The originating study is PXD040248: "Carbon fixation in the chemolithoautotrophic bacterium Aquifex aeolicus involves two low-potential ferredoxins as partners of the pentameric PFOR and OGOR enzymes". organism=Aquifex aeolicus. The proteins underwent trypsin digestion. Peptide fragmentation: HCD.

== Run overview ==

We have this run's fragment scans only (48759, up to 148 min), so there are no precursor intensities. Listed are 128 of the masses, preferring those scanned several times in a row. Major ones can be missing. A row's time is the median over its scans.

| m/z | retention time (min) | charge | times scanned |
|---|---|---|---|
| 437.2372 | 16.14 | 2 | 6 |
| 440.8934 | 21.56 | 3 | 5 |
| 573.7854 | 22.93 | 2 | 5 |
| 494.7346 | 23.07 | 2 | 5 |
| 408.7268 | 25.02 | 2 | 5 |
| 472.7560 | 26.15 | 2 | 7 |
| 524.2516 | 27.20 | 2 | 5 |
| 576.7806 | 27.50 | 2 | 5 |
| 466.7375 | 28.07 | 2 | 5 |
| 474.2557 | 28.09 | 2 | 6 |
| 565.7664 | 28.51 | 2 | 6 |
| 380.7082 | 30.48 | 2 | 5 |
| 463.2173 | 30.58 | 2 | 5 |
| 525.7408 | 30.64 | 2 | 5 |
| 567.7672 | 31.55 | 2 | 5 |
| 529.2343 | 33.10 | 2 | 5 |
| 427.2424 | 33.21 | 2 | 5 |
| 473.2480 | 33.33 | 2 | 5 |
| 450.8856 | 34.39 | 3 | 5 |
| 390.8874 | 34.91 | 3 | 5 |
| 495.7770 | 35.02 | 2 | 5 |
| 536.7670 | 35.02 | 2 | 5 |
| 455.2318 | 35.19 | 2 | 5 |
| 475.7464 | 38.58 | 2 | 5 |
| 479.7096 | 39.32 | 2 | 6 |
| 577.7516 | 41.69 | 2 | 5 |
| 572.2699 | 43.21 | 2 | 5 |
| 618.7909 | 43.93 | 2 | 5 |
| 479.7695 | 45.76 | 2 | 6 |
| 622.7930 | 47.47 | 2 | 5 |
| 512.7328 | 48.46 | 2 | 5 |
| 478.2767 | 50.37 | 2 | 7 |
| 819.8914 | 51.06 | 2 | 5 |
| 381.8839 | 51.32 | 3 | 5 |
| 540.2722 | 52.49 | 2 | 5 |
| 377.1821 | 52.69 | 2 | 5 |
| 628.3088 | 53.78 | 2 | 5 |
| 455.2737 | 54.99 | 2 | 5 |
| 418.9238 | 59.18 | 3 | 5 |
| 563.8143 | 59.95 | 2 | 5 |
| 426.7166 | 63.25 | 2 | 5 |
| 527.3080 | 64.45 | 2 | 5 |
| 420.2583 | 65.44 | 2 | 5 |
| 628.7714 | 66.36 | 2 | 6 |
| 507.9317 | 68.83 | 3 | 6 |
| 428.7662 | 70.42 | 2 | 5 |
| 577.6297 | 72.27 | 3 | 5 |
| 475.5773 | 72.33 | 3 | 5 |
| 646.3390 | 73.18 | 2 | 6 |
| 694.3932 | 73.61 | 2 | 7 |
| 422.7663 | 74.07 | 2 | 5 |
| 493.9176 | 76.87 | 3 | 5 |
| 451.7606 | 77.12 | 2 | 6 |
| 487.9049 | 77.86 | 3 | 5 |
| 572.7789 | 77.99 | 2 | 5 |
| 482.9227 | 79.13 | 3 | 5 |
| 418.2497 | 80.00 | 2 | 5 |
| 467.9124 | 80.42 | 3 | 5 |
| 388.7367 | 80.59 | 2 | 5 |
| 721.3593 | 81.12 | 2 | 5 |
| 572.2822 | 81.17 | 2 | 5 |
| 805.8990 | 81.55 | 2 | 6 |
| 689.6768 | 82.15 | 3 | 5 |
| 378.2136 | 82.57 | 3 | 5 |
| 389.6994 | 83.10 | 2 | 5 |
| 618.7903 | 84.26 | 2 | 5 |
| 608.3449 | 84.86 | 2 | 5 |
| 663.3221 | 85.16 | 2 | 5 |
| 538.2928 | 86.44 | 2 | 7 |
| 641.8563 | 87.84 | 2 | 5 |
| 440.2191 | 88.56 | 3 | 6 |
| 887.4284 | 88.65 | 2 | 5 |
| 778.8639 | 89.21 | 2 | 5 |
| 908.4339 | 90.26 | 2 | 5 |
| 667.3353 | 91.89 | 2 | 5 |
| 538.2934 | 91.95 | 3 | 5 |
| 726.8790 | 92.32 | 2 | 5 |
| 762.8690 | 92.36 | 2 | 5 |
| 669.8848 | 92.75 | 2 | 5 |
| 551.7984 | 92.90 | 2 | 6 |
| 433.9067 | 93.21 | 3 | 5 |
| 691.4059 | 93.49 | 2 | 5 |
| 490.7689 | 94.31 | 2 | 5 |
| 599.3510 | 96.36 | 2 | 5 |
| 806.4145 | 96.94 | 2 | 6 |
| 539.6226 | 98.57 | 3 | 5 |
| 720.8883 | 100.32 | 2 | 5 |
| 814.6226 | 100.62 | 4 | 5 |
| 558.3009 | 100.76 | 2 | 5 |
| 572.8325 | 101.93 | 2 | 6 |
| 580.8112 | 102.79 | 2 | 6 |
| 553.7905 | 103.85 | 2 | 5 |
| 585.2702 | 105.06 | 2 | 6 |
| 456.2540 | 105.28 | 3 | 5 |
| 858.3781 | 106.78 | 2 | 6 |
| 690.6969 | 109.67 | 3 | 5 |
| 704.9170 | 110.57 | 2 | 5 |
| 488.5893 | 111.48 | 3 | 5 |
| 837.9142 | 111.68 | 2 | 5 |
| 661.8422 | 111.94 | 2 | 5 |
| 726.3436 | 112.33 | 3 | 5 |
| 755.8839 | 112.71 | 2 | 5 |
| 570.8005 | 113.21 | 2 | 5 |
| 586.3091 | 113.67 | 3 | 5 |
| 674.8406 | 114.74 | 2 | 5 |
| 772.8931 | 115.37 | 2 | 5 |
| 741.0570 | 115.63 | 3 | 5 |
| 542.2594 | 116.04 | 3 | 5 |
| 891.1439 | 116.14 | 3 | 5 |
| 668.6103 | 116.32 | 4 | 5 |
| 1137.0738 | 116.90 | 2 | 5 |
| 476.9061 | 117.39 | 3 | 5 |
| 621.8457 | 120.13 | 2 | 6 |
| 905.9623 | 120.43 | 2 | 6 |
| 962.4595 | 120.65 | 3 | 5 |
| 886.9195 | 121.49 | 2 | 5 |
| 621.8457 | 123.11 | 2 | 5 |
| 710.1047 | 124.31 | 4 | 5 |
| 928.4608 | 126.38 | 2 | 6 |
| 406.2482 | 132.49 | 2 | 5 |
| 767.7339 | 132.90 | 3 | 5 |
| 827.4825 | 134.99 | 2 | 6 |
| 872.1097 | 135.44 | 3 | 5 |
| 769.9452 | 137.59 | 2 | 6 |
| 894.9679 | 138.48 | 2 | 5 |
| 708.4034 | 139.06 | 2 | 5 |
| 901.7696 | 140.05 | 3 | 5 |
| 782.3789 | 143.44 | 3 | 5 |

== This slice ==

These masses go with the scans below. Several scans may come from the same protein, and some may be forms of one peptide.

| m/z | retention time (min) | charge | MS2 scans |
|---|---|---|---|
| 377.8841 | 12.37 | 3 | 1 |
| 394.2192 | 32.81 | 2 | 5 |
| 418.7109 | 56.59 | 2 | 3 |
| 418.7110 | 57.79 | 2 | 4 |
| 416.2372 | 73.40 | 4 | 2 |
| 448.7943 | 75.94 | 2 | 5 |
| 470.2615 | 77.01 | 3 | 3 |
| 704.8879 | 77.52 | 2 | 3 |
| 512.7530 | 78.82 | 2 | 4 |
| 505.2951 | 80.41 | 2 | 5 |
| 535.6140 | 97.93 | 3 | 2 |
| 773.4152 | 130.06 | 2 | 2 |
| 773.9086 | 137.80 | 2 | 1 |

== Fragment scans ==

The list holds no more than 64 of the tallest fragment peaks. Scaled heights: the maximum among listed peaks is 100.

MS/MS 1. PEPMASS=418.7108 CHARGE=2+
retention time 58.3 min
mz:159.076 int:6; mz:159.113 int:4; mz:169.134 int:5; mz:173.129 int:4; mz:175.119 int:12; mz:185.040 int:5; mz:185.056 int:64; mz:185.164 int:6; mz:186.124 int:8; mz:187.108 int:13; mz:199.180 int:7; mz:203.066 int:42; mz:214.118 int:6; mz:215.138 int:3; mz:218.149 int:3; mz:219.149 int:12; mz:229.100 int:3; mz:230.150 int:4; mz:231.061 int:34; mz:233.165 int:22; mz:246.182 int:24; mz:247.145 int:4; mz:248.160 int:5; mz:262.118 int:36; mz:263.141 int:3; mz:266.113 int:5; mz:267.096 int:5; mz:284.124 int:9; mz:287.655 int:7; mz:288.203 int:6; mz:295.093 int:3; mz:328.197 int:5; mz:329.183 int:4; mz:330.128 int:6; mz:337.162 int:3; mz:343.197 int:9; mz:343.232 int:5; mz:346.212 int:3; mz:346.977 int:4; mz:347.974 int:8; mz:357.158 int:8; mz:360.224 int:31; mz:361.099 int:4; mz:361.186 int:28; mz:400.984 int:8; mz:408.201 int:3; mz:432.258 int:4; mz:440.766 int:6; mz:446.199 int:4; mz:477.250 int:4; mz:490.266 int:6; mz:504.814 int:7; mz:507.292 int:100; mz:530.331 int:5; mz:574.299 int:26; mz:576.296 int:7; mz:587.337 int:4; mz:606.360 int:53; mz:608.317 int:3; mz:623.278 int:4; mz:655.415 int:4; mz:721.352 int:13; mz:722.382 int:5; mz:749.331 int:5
Leading candidate: DDVFNVK [98%]
Matched peaks: int. NV-28 = 186.124; a2 = 203.066; int. NV = 214.118; int. VF-28 = 219.149; b2 = 231.061; y2 = 246.182; int. VF = 247.145; int. FN = 262.118; b3 = 330.128; y3-17 = 343.197; y3 = 360.224; int. VFN = 361.186; y4-17 = 490.266; y4 = 507.292; y5 = 606.360

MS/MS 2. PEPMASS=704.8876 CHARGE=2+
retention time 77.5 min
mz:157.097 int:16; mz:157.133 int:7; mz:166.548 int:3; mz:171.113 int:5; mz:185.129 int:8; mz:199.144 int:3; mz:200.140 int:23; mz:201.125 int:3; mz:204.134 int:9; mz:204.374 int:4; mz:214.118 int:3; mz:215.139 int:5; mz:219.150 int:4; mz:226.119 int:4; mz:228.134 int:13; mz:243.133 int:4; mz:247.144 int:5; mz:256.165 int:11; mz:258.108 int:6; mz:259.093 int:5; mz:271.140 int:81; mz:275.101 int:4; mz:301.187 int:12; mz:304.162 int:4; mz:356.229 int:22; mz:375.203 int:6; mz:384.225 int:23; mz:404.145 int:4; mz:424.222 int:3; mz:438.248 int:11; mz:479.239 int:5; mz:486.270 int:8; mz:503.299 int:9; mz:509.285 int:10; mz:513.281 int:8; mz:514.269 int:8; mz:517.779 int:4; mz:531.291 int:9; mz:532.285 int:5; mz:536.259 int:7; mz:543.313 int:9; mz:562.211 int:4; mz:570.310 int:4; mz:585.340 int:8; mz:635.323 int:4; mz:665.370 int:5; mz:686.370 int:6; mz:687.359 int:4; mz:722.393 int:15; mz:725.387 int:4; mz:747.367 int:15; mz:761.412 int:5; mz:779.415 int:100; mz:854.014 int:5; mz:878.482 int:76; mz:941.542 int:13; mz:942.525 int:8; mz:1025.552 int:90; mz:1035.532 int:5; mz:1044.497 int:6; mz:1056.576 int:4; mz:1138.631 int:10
Leading candidate: GVNIFVGGGVAHGPK [99%]
Matched peaks: b2 = 157.097; int. VA = 171.113; int. NI-28 = 200.140; int. VN = 214.118; int. FV-28 = 219.150; int. NI = 228.134; int. FV = 247.144; b3 = 271.140; y3 = 301.187; a4 = 356.229; int. NIF = 375.203; b4 = 384.225; y4 = 438.248; a5 = 503.299; y5 = 509.285; y11^2+ = 513.281; b5-17 = 514.269; b5 = 531.291; y7 = 665.370; y8 = 722.393; y9 = 779.415; y10 = 878.482; y11 = 1025.552; y12 = 1138.631

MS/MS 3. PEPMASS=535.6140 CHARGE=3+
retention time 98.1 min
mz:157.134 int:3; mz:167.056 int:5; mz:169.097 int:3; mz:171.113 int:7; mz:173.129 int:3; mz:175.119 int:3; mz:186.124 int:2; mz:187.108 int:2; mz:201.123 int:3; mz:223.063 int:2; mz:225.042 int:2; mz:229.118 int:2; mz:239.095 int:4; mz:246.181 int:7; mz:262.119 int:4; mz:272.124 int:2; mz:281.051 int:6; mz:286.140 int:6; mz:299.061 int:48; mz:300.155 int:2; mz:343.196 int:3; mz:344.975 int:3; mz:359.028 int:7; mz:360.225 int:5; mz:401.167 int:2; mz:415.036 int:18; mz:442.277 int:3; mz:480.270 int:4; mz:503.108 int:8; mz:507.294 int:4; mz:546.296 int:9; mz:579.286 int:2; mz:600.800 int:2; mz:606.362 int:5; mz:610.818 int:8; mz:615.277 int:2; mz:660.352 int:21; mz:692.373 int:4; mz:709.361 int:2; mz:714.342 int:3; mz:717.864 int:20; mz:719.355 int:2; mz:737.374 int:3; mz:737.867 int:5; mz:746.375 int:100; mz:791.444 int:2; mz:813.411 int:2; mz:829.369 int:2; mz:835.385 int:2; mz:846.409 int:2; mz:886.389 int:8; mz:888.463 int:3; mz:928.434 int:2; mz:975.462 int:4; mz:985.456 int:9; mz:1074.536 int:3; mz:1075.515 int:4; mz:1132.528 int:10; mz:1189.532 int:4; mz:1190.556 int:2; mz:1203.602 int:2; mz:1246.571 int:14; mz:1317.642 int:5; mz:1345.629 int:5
Compared with scan 1, this peptide measures about 768.41 Da heavier. Shared peaks include scan 1's y2, y3, y4 and y5.
Leading candidate: IGDVEVRDDVFNVK [99%]
Matched peaks: b2 = 171.113; int. VE-28 = 201.123; int. VE = 229.118; y2 = 246.181; int. FN = 262.119; int. GDV = 272.124; b3 = 286.140; y3-17 = 343.196; y3 = 360.225; int. GDVE = 401.167; y4 = 507.294; y9^2+ = 546.296; y5 = 606.362; y10^2+ = 610.818; y11^2+ = 660.352; y12^2+ = 717.864; y13-18^2+ = 737.374; y13-17^2+ = 737.867; y13^2+ = 746.375; y10-17 = 1203.602

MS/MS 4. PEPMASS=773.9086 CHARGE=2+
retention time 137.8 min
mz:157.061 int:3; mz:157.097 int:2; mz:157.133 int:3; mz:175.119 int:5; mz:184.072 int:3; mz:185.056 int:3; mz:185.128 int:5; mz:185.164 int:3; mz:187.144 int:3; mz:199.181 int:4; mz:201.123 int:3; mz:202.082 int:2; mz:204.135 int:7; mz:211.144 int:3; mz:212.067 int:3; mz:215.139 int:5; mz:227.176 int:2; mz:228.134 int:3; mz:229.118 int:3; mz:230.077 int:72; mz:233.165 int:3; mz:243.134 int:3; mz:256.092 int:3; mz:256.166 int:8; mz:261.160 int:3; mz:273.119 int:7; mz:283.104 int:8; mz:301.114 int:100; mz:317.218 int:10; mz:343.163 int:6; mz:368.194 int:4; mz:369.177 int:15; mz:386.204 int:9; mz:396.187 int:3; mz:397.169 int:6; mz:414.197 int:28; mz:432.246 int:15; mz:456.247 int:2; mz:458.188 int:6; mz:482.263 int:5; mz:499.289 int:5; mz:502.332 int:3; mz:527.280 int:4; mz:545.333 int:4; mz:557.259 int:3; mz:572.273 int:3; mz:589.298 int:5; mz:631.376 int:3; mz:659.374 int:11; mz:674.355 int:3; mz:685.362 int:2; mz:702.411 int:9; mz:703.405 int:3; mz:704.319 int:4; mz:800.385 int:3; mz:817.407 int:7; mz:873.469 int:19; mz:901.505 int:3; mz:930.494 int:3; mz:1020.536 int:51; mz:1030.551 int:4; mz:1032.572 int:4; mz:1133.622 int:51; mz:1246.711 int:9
Leading candidate: NN[+0.9840]AIIFVDNIDLGK [75%]; or N[+0.9840]NAIIFVDNIDLGK [25%]
These differ only in where the modification sits.
Matched peaks (best match): int. AI-28 = 157.133; int. AI = 185.128; int. II-28 = 199.181; int. ID-28 = 201.123; a2 = 202.082; y2 = 204.135; b2-18 = 212.067; int. II = 227.176; int. NI = 228.134; int. ID = 229.118; b2 = 230.077; int. IF-28 = 233.165; int. IF = 261.160; a3 = 273.119; b3-18 = 283.104; b3 = 301.114; y3 = 317.218; int. DNI = 343.163; a4 = 386.204; b4-18 = 396.187; b4-17 = 397.169; b4 = 414.197; y4 = 432.246; int. NIDL = 456.247; int. DNID = 458.188; a5 = 499.289; b5 = 527.280; y5 = 545.333; y6 = 659.374; b6 = 674.355; y8 = 873.469; y9 = 1020.536; y10 = 1133.622; y11 = 1246.711

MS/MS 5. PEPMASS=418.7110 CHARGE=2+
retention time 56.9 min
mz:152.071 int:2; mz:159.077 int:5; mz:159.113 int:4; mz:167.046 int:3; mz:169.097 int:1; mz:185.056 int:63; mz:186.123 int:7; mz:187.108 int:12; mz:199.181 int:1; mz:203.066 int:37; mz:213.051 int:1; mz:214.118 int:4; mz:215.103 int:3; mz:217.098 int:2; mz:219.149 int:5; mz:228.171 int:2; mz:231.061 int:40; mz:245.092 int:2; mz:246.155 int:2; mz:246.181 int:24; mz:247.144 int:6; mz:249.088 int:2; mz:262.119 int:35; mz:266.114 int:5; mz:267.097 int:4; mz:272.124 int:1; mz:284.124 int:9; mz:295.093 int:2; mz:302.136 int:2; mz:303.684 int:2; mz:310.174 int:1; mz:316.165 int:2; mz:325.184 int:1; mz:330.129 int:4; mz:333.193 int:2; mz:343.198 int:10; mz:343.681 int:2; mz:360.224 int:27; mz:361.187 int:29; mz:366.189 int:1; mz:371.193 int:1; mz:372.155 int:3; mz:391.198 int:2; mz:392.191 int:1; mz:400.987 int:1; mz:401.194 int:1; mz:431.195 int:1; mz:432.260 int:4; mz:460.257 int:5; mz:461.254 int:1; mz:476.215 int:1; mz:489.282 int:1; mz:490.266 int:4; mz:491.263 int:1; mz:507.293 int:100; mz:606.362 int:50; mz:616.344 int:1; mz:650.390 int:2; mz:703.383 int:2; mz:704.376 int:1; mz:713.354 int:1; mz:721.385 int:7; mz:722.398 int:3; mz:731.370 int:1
Same precursor as scan 1. Recurring here: that scan's b2, b3, y2, y3, y4 and y5.
Leading candidate: DDVFNVK [99%]
Matched peaks: int. NV-28 = 186.123; int. DV-28 = 187.108; a2 = 203.066; b2-18 = 213.051; int. NV = 214.118; int. DV = 215.103; int. VF-28 = 219.149; y2-18 = 228.171; b2 = 231.061; y2 = 246.181; int. VF = 247.144; int. FN = 262.119; a3 = 302.136; y5^2+ = 303.684; b3 = 330.129; y3-17 = 343.198; y3 = 360.224; int. VFN = 361.187; int. VFNV = 460.257; int. DVFN = 476.215; y4-18 = 489.282; y4-17 = 490.266; y4 = 507.293; y5 = 606.362; y6-18 = 703.383; y6 = 721.385

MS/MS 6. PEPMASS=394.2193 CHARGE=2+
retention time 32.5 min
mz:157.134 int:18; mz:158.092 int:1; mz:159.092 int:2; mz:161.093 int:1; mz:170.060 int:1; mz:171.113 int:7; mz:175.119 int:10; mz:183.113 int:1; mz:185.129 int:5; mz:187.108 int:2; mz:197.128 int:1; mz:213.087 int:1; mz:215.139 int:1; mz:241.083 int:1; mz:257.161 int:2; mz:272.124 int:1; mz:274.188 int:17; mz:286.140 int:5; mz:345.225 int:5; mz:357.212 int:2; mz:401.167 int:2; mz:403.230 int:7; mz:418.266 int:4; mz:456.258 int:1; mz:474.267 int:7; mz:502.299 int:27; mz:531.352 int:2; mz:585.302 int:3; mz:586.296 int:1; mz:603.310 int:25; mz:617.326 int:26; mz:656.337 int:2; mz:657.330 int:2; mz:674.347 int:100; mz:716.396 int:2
Leading candidate: IGDVEVR [99%]
Matched peaks: y1-17 = 158.092; b2 = 171.113; y1 = 175.119; y2-17 = 257.161; int. GDV = 272.124; y2 = 274.188; b3 = 286.140; int. GDVE = 401.167; y3 = 403.230; y4 = 502.299; y5 = 617.326; y6-18 = 656.337; y6 = 674.347

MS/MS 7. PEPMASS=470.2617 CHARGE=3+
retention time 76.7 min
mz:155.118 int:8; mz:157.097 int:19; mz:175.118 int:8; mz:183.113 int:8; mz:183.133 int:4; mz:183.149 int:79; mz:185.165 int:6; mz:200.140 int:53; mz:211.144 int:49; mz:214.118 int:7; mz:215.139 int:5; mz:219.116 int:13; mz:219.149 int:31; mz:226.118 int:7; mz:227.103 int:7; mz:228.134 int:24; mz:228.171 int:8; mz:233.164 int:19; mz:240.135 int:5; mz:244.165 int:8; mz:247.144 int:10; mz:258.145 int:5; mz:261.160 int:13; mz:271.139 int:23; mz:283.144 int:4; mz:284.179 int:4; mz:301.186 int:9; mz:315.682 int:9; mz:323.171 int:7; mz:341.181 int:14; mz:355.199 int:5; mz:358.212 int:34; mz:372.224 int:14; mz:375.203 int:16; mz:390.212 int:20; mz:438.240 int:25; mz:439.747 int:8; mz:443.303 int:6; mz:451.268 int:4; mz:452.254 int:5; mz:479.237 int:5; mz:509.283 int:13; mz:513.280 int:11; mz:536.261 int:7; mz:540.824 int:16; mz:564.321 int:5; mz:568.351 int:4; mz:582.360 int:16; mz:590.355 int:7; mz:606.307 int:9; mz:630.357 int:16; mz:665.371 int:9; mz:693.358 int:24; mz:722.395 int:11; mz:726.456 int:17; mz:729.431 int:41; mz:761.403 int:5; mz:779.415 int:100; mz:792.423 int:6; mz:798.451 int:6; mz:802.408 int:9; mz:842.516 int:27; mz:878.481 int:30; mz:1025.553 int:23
The same neutral mass as scan 2, in a different charge state. Recurring here: scan 2's y4, y5, y7, y8, y9, y10, y11 and y11^2+.
Leading candidate: GVNIFVGGGVAHGPK [99%]
Matched peaks: b2 = 157.097; int. VGG = 214.118; int. GVA = 228.134; y2 = 244.165; b3 = 271.139; y3 = 301.186; int. NIF = 375.203; y9^2+ = 390.212; y4 = 438.240; y10^2+ = 439.747; y5 = 509.283; y11^2+ = 513.280; b6 = 630.357; y7 = 665.371; y8 = 722.395; y9 = 779.415; y10 = 878.481; y11 = 1025.553

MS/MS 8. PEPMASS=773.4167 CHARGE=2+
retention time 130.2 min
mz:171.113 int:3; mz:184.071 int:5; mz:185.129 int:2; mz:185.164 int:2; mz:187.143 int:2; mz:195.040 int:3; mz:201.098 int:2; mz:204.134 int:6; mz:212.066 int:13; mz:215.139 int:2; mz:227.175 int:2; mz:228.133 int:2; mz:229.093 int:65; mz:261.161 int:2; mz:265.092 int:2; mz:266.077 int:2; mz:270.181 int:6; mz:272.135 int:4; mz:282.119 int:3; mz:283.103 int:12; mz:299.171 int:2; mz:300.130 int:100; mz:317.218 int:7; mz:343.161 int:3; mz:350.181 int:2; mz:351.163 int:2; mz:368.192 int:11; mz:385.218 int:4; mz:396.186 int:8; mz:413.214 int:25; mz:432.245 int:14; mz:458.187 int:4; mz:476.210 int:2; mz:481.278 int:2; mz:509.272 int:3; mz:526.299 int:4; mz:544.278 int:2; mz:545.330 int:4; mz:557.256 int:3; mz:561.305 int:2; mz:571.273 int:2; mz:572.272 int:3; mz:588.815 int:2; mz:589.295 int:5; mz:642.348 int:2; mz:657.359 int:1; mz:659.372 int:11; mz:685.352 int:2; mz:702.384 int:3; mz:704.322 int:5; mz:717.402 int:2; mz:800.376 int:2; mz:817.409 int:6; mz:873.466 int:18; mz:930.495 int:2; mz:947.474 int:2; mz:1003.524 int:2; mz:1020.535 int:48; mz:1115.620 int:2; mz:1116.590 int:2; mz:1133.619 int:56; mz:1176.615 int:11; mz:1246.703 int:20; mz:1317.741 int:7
Leading candidate: NNAIIFVDNIDLGK [99%]
Matched peaks: int. LG = 171.113; int. AI = 185.129; a2 = 201.098; y2 = 204.134; b2-17 = 212.066; int. II = 227.175; int. NI = 228.133; b2 = 229.093; int. IF = 261.161; a3 = 272.135; b3-18 = 282.119; b3-17 = 283.103; int. NAI = 299.171; b3 = 300.130; y3 = 317.218; int. DNI = 343.161; a4 = 385.218; b4-17 = 396.186; b4 = 413.214; y4 = 432.245; int. DNID = 458.187; int. FVDN = 476.210; b5-17 = 509.272; b5 = 526.299; y5 = 545.330; y6-17 = 642.348; y6 = 659.372; y8 = 873.466; y9 = 1020.535; y10-17 = 1116.590; y10 = 1133.619; y11 = 1246.703; y12 = 1317.741

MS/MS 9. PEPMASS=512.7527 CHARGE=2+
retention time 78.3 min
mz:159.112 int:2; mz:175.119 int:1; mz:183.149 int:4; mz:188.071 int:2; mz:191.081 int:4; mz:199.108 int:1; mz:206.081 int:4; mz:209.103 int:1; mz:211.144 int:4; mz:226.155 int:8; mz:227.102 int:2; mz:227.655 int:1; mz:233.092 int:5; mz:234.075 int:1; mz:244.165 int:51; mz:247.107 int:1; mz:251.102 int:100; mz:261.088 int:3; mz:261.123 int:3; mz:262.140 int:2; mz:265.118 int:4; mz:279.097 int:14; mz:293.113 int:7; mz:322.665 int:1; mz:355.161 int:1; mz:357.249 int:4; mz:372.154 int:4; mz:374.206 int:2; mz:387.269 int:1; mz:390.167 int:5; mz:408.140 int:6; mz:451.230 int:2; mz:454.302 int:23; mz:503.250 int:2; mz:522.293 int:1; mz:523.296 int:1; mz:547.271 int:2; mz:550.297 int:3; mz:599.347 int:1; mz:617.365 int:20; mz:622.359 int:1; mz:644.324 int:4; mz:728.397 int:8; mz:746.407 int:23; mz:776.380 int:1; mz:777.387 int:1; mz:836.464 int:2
Leading candidate: DYEYPLPK [99%]
Matched peaks: int. PL-28 = 183.149; int. PL = 211.144; y2-18 = 226.155; y4^2+ = 227.655; y2 = 244.165; a2 = 251.102; b2-18 = 261.088; int. YP = 261.123; int. YE-28 = 265.118; b2 = 279.097; int. YE = 293.113; y3 = 357.249; int. EYP-18 = 372.154; int. YPL = 374.206; int. EYP = 390.167; b3 = 408.140; y4 = 454.302; int. EYPL = 503.250; y5 = 617.365; y6-18 = 728.397; y6 = 746.407

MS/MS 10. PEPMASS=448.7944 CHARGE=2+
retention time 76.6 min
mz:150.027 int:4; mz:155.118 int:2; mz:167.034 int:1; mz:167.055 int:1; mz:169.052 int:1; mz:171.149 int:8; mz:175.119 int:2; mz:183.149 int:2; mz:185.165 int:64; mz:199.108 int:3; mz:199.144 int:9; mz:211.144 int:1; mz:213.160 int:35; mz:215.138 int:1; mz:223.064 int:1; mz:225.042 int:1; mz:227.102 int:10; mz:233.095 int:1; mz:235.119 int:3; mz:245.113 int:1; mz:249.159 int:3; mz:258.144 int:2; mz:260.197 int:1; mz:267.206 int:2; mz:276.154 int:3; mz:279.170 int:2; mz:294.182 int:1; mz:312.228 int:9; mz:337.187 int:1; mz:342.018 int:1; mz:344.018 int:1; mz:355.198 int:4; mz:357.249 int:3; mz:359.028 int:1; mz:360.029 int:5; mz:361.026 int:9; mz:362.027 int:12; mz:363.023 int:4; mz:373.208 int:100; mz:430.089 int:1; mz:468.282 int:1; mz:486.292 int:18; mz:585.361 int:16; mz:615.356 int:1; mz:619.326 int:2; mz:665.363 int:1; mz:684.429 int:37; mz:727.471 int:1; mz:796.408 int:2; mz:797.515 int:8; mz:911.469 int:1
Leading candidate: VLVVIPEK [99%]
Matched peaks: int. VV-28 = 171.149; int. IP-28 = 183.149; a2 = 185.165; int. PE-28 = 199.108; int. VV = 199.144; int. IP = 211.144; b2 = 213.160; int. PE = 227.102; y2-18 = 258.144; y2 = 276.154; b3 = 312.228; y3-18 = 355.198; y3 = 373.208; y4-18 = 468.282; y4 = 486.292; y5 = 585.361; y6 = 684.429; y7 = 797.515

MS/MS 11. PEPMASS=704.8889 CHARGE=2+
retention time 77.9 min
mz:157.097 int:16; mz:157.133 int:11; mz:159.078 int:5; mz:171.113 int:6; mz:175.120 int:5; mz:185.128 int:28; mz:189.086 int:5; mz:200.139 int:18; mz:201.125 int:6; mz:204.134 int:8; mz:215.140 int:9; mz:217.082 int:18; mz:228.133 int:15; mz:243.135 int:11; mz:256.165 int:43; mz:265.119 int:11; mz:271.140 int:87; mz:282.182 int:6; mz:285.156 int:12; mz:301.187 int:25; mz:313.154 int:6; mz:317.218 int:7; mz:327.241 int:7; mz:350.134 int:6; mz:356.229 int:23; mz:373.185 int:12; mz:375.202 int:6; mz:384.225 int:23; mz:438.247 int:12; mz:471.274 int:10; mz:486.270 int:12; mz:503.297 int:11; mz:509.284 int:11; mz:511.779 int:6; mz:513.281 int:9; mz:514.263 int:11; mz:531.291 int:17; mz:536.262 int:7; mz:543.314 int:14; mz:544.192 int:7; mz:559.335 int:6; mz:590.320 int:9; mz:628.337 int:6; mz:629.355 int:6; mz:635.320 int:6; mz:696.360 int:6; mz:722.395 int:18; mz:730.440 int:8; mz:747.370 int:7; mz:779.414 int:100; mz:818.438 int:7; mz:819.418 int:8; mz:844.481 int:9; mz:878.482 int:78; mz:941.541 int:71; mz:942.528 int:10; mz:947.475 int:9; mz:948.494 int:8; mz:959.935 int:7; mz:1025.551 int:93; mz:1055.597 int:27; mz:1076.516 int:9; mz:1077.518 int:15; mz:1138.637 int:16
The same neutral mass as scan 7, at another charge. Shared peaks include that scan's y3, y4, y5, y8, y9, y10, y11 and y11^2+.
Leading candidate: GVNIFVGGGVAHGPK [99%]
Matched peaks: b2 = 157.097; int. VA = 171.113; int. NI-28 = 200.139; int. NI = 228.133; b3 = 271.140; int. GGVA = 285.156; y3 = 301.187; a4 = 356.229; int. NIF = 375.202; b4 = 384.225; y4 = 438.247; a5 = 503.297; y5 = 509.284; y11^2+ = 513.281; b5-17 = 514.263; b5 = 531.291; y8 = 722.395; y9 = 779.414; y10 = 878.482; y11 = 1025.551; y12 = 1138.637

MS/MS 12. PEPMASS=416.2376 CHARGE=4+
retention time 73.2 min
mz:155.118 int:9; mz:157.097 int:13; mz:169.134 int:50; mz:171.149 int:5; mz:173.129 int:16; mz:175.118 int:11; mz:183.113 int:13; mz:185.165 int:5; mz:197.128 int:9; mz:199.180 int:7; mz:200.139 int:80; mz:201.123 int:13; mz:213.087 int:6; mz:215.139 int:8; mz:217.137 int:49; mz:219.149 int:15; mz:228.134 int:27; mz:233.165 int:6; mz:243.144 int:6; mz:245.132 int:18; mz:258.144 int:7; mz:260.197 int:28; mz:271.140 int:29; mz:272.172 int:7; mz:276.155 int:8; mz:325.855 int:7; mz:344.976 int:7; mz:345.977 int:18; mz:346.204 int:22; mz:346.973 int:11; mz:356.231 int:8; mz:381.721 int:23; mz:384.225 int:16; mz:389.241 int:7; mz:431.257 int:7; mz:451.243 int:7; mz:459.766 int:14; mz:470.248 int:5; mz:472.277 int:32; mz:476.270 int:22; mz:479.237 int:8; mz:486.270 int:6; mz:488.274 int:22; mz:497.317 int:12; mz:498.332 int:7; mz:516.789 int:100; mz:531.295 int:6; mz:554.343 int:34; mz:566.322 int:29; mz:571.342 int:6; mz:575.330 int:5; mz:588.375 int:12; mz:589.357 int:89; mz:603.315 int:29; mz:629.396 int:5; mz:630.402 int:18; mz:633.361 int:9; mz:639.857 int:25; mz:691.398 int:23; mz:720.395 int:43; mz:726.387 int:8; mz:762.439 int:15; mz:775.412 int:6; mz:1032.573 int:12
Compared with scan 7, the neutral mass is about 253.16 Da heavier. Recurring here: scan 7's b2 and b3. Shifted by that mass: that scan's y2 to 497.317 (y4 here), y3 to 554.343 (y5 here), y4 to 691.398 (y6 here), y5 to 762.439 (y7 here), y9 to 1032.573 (y11 here).
Leading candidate: GVNIFVGGGVAHGPKPR [99%]
Matched peaks: b2 = 157.097; y1 = 175.118; int. GVA = 228.134; a3 = 243.144; b3 = 271.140; y2 = 272.172; y10^3+ = 325.855; y6^2+ = 346.204; a4 = 356.231; y7^2+ = 381.721; b4 = 384.225; y8^2+ = 431.257; y9^2+ = 459.766; y10^2+ = 488.274; y4 = 497.317; y11^2+ = 516.789; b5 = 531.295; y5 = 554.343; y12^2+ = 566.322; y13^2+ = 639.857; y6 = 691.398; b8-18 = 726.387; y7 = 762.439; y11 = 1032.573

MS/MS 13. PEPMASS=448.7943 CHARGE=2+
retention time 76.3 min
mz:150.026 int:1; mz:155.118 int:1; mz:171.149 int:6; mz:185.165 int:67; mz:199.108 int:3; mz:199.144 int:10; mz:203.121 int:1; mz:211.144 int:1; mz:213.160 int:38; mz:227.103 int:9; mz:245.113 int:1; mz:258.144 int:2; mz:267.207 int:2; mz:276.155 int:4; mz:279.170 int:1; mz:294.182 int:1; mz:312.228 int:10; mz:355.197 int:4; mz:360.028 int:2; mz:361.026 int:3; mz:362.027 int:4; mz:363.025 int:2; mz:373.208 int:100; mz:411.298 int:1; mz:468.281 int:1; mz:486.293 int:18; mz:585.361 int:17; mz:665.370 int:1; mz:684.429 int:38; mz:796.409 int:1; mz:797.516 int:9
Same precursor as scan 10 and at about the same time. Recurring here: scan 10's b2, b3, y2, y3, y4, y5, y6 and y7.
Leading candidate: VLVVIPEK [99%]
Matched peaks: int. VV-28 = 171.149; a2 = 185.165; int. PE-28 = 199.108; int. VV = 199.144; int. IP = 211.144; b2 = 213.160; int. PE = 227.103; y2-18 = 258.144; y2 = 276.155; b3 = 312.228; y3-18 = 355.197; y3 = 373.208; b4 = 411.298; y4-18 = 468.281; y4 = 486.293; y5 = 585.361; y6 = 684.429; y7 = 797.516

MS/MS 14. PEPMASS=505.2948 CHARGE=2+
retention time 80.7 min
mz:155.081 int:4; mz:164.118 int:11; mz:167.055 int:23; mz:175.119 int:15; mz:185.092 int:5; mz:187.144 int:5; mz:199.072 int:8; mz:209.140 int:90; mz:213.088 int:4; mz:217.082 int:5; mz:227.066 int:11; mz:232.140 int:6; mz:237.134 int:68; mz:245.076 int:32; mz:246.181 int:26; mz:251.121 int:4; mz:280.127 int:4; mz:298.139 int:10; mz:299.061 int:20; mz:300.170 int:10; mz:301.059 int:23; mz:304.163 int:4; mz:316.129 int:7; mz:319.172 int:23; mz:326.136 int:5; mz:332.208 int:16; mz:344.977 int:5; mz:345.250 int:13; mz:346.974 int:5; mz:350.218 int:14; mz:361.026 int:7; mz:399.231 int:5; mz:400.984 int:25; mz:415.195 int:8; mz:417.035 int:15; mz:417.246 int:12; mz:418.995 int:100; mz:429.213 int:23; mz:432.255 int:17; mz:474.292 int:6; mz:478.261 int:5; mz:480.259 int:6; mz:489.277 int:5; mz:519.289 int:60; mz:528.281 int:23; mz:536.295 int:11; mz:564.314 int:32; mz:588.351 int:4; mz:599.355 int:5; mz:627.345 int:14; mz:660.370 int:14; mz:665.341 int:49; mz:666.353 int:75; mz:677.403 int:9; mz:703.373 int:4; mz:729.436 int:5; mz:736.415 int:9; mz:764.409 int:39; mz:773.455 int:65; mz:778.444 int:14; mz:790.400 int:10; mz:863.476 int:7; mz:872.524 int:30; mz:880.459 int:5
Leading candidate: HVLWEVVK [99%]
Matched peaks: a2 = 209.140; b2 = 237.134; y2 = 246.181; b3-18 = 332.208; y3 = 345.250; b3 = 350.218; int. WEV = 415.195; int. LWE = 429.213; y4 = 474.292; int. VLWE = 528.281; b4 = 536.295; y5 = 660.370; b5 = 665.341; a6 = 736.415; b6 = 764.409; y6 = 773.455; b7 = 863.476; y7 = 872.524

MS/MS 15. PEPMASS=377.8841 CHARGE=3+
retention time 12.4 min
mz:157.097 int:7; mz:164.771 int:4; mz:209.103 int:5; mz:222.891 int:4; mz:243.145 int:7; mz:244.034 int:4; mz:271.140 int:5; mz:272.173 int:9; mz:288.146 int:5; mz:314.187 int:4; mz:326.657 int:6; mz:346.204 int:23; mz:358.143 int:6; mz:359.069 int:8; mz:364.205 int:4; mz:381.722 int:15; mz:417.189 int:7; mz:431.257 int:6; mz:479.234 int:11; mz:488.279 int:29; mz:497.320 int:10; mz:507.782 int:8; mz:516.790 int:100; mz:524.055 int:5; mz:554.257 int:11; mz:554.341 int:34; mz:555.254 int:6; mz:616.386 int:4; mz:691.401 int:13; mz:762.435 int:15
Against scan 12, the neutral mass is about 530.29 Da lighter. The peaks in common include scan 12's y5, y6, y6^2+, y7, y7^2+, y8^2+, y10^2+ and y11^2+.
Leading candidate: VGGGVAHGPKPR [99%]
Matched peaks: b2 = 157.097; int. AH = 209.103; a4 = 243.145; b4 = 271.140; y2 = 272.173; y6^2+ = 346.204; y7^2+ = 381.722; y8^2+ = 431.257; y10^2+ = 488.279; y4 = 497.320; y11^2+ = 516.790; y5 = 554.341; y6 = 691.401; y7 = 762.435

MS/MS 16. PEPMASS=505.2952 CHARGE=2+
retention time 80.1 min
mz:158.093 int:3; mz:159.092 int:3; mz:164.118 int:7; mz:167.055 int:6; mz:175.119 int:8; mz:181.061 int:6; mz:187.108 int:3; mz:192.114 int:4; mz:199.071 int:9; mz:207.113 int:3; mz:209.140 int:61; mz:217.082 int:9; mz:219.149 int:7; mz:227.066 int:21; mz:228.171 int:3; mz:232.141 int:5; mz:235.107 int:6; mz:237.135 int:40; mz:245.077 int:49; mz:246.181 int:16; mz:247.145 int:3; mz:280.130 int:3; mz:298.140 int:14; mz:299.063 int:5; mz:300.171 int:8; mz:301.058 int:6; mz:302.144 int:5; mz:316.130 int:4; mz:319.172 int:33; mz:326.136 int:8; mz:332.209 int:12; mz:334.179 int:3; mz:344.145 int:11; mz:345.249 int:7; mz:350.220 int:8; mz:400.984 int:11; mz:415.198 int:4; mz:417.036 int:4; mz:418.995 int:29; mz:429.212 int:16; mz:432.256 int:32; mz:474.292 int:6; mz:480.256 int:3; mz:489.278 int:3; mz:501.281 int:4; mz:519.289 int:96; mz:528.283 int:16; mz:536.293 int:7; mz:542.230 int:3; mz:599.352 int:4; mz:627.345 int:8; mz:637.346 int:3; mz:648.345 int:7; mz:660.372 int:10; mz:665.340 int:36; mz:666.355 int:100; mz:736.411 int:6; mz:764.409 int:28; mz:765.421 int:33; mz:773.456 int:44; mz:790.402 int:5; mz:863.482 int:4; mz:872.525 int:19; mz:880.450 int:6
The same precursor as scan 14. Recurring here: that scan's b6, b7, y2, y3, y4, y5, y6 and y7.
Leading candidate: HVLWEVVK [99%]
Matched peaks: imm. W = 159.092; a2 = 209.140; y2-18 = 228.171; b2 = 237.135; y2 = 246.181; b3-18 = 332.209; y3 = 345.249; b3 = 350.220; int. WEV = 415.198; int. LWE = 429.212; y4 = 474.292; int. VLWE = 528.283; b4 = 536.293; a5 = 637.346; y5 = 660.372; b5 = 665.340; a6 = 736.411; b6 = 764.409; y6 = 773.456; b7 = 863.482; y7 = 872.525

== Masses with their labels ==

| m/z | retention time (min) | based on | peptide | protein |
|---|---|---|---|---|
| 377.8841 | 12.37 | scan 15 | VGGGVAHGPKPR | rplD |
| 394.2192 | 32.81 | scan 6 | IGDVEVR | rplD |
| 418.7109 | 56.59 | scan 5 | DDVFNVK | rplD |
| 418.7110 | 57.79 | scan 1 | DDVFNVK | rplD |
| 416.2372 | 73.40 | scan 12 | GVNIFVGGGVAHGPKPR | rplD |
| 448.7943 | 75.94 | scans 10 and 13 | VLVVIPEK | rplD |
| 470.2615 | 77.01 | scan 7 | GVNIFVGGGVAHGPK | rplD |
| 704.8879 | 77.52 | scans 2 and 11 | GVNIFVGGGVAHGPK | rplD |
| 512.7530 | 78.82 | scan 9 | DYEYPLPK | rplD |
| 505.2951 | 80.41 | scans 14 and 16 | HVLWEVVK | rplD |
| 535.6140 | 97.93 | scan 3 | IGDVEVRDDVFNVK | rplD |
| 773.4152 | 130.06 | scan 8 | NNAIIFVDNIDLGK | rplD |
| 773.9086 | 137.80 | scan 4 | NN[+0.9840]AIIFVDNIDLGK (site uncertain) | rplD |

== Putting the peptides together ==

- Scans 1, 2, 3, 4, 5, 6, 7, 8, 9, 10, 11, 12, 13, 14, 15 and 16: 10 peptides of Large ribosomal subunit protein uL4 (rplD, O66432). These scans cover residues 3-16, 20-27, 68-92, 109-122 and 143-150 of its 199 residues.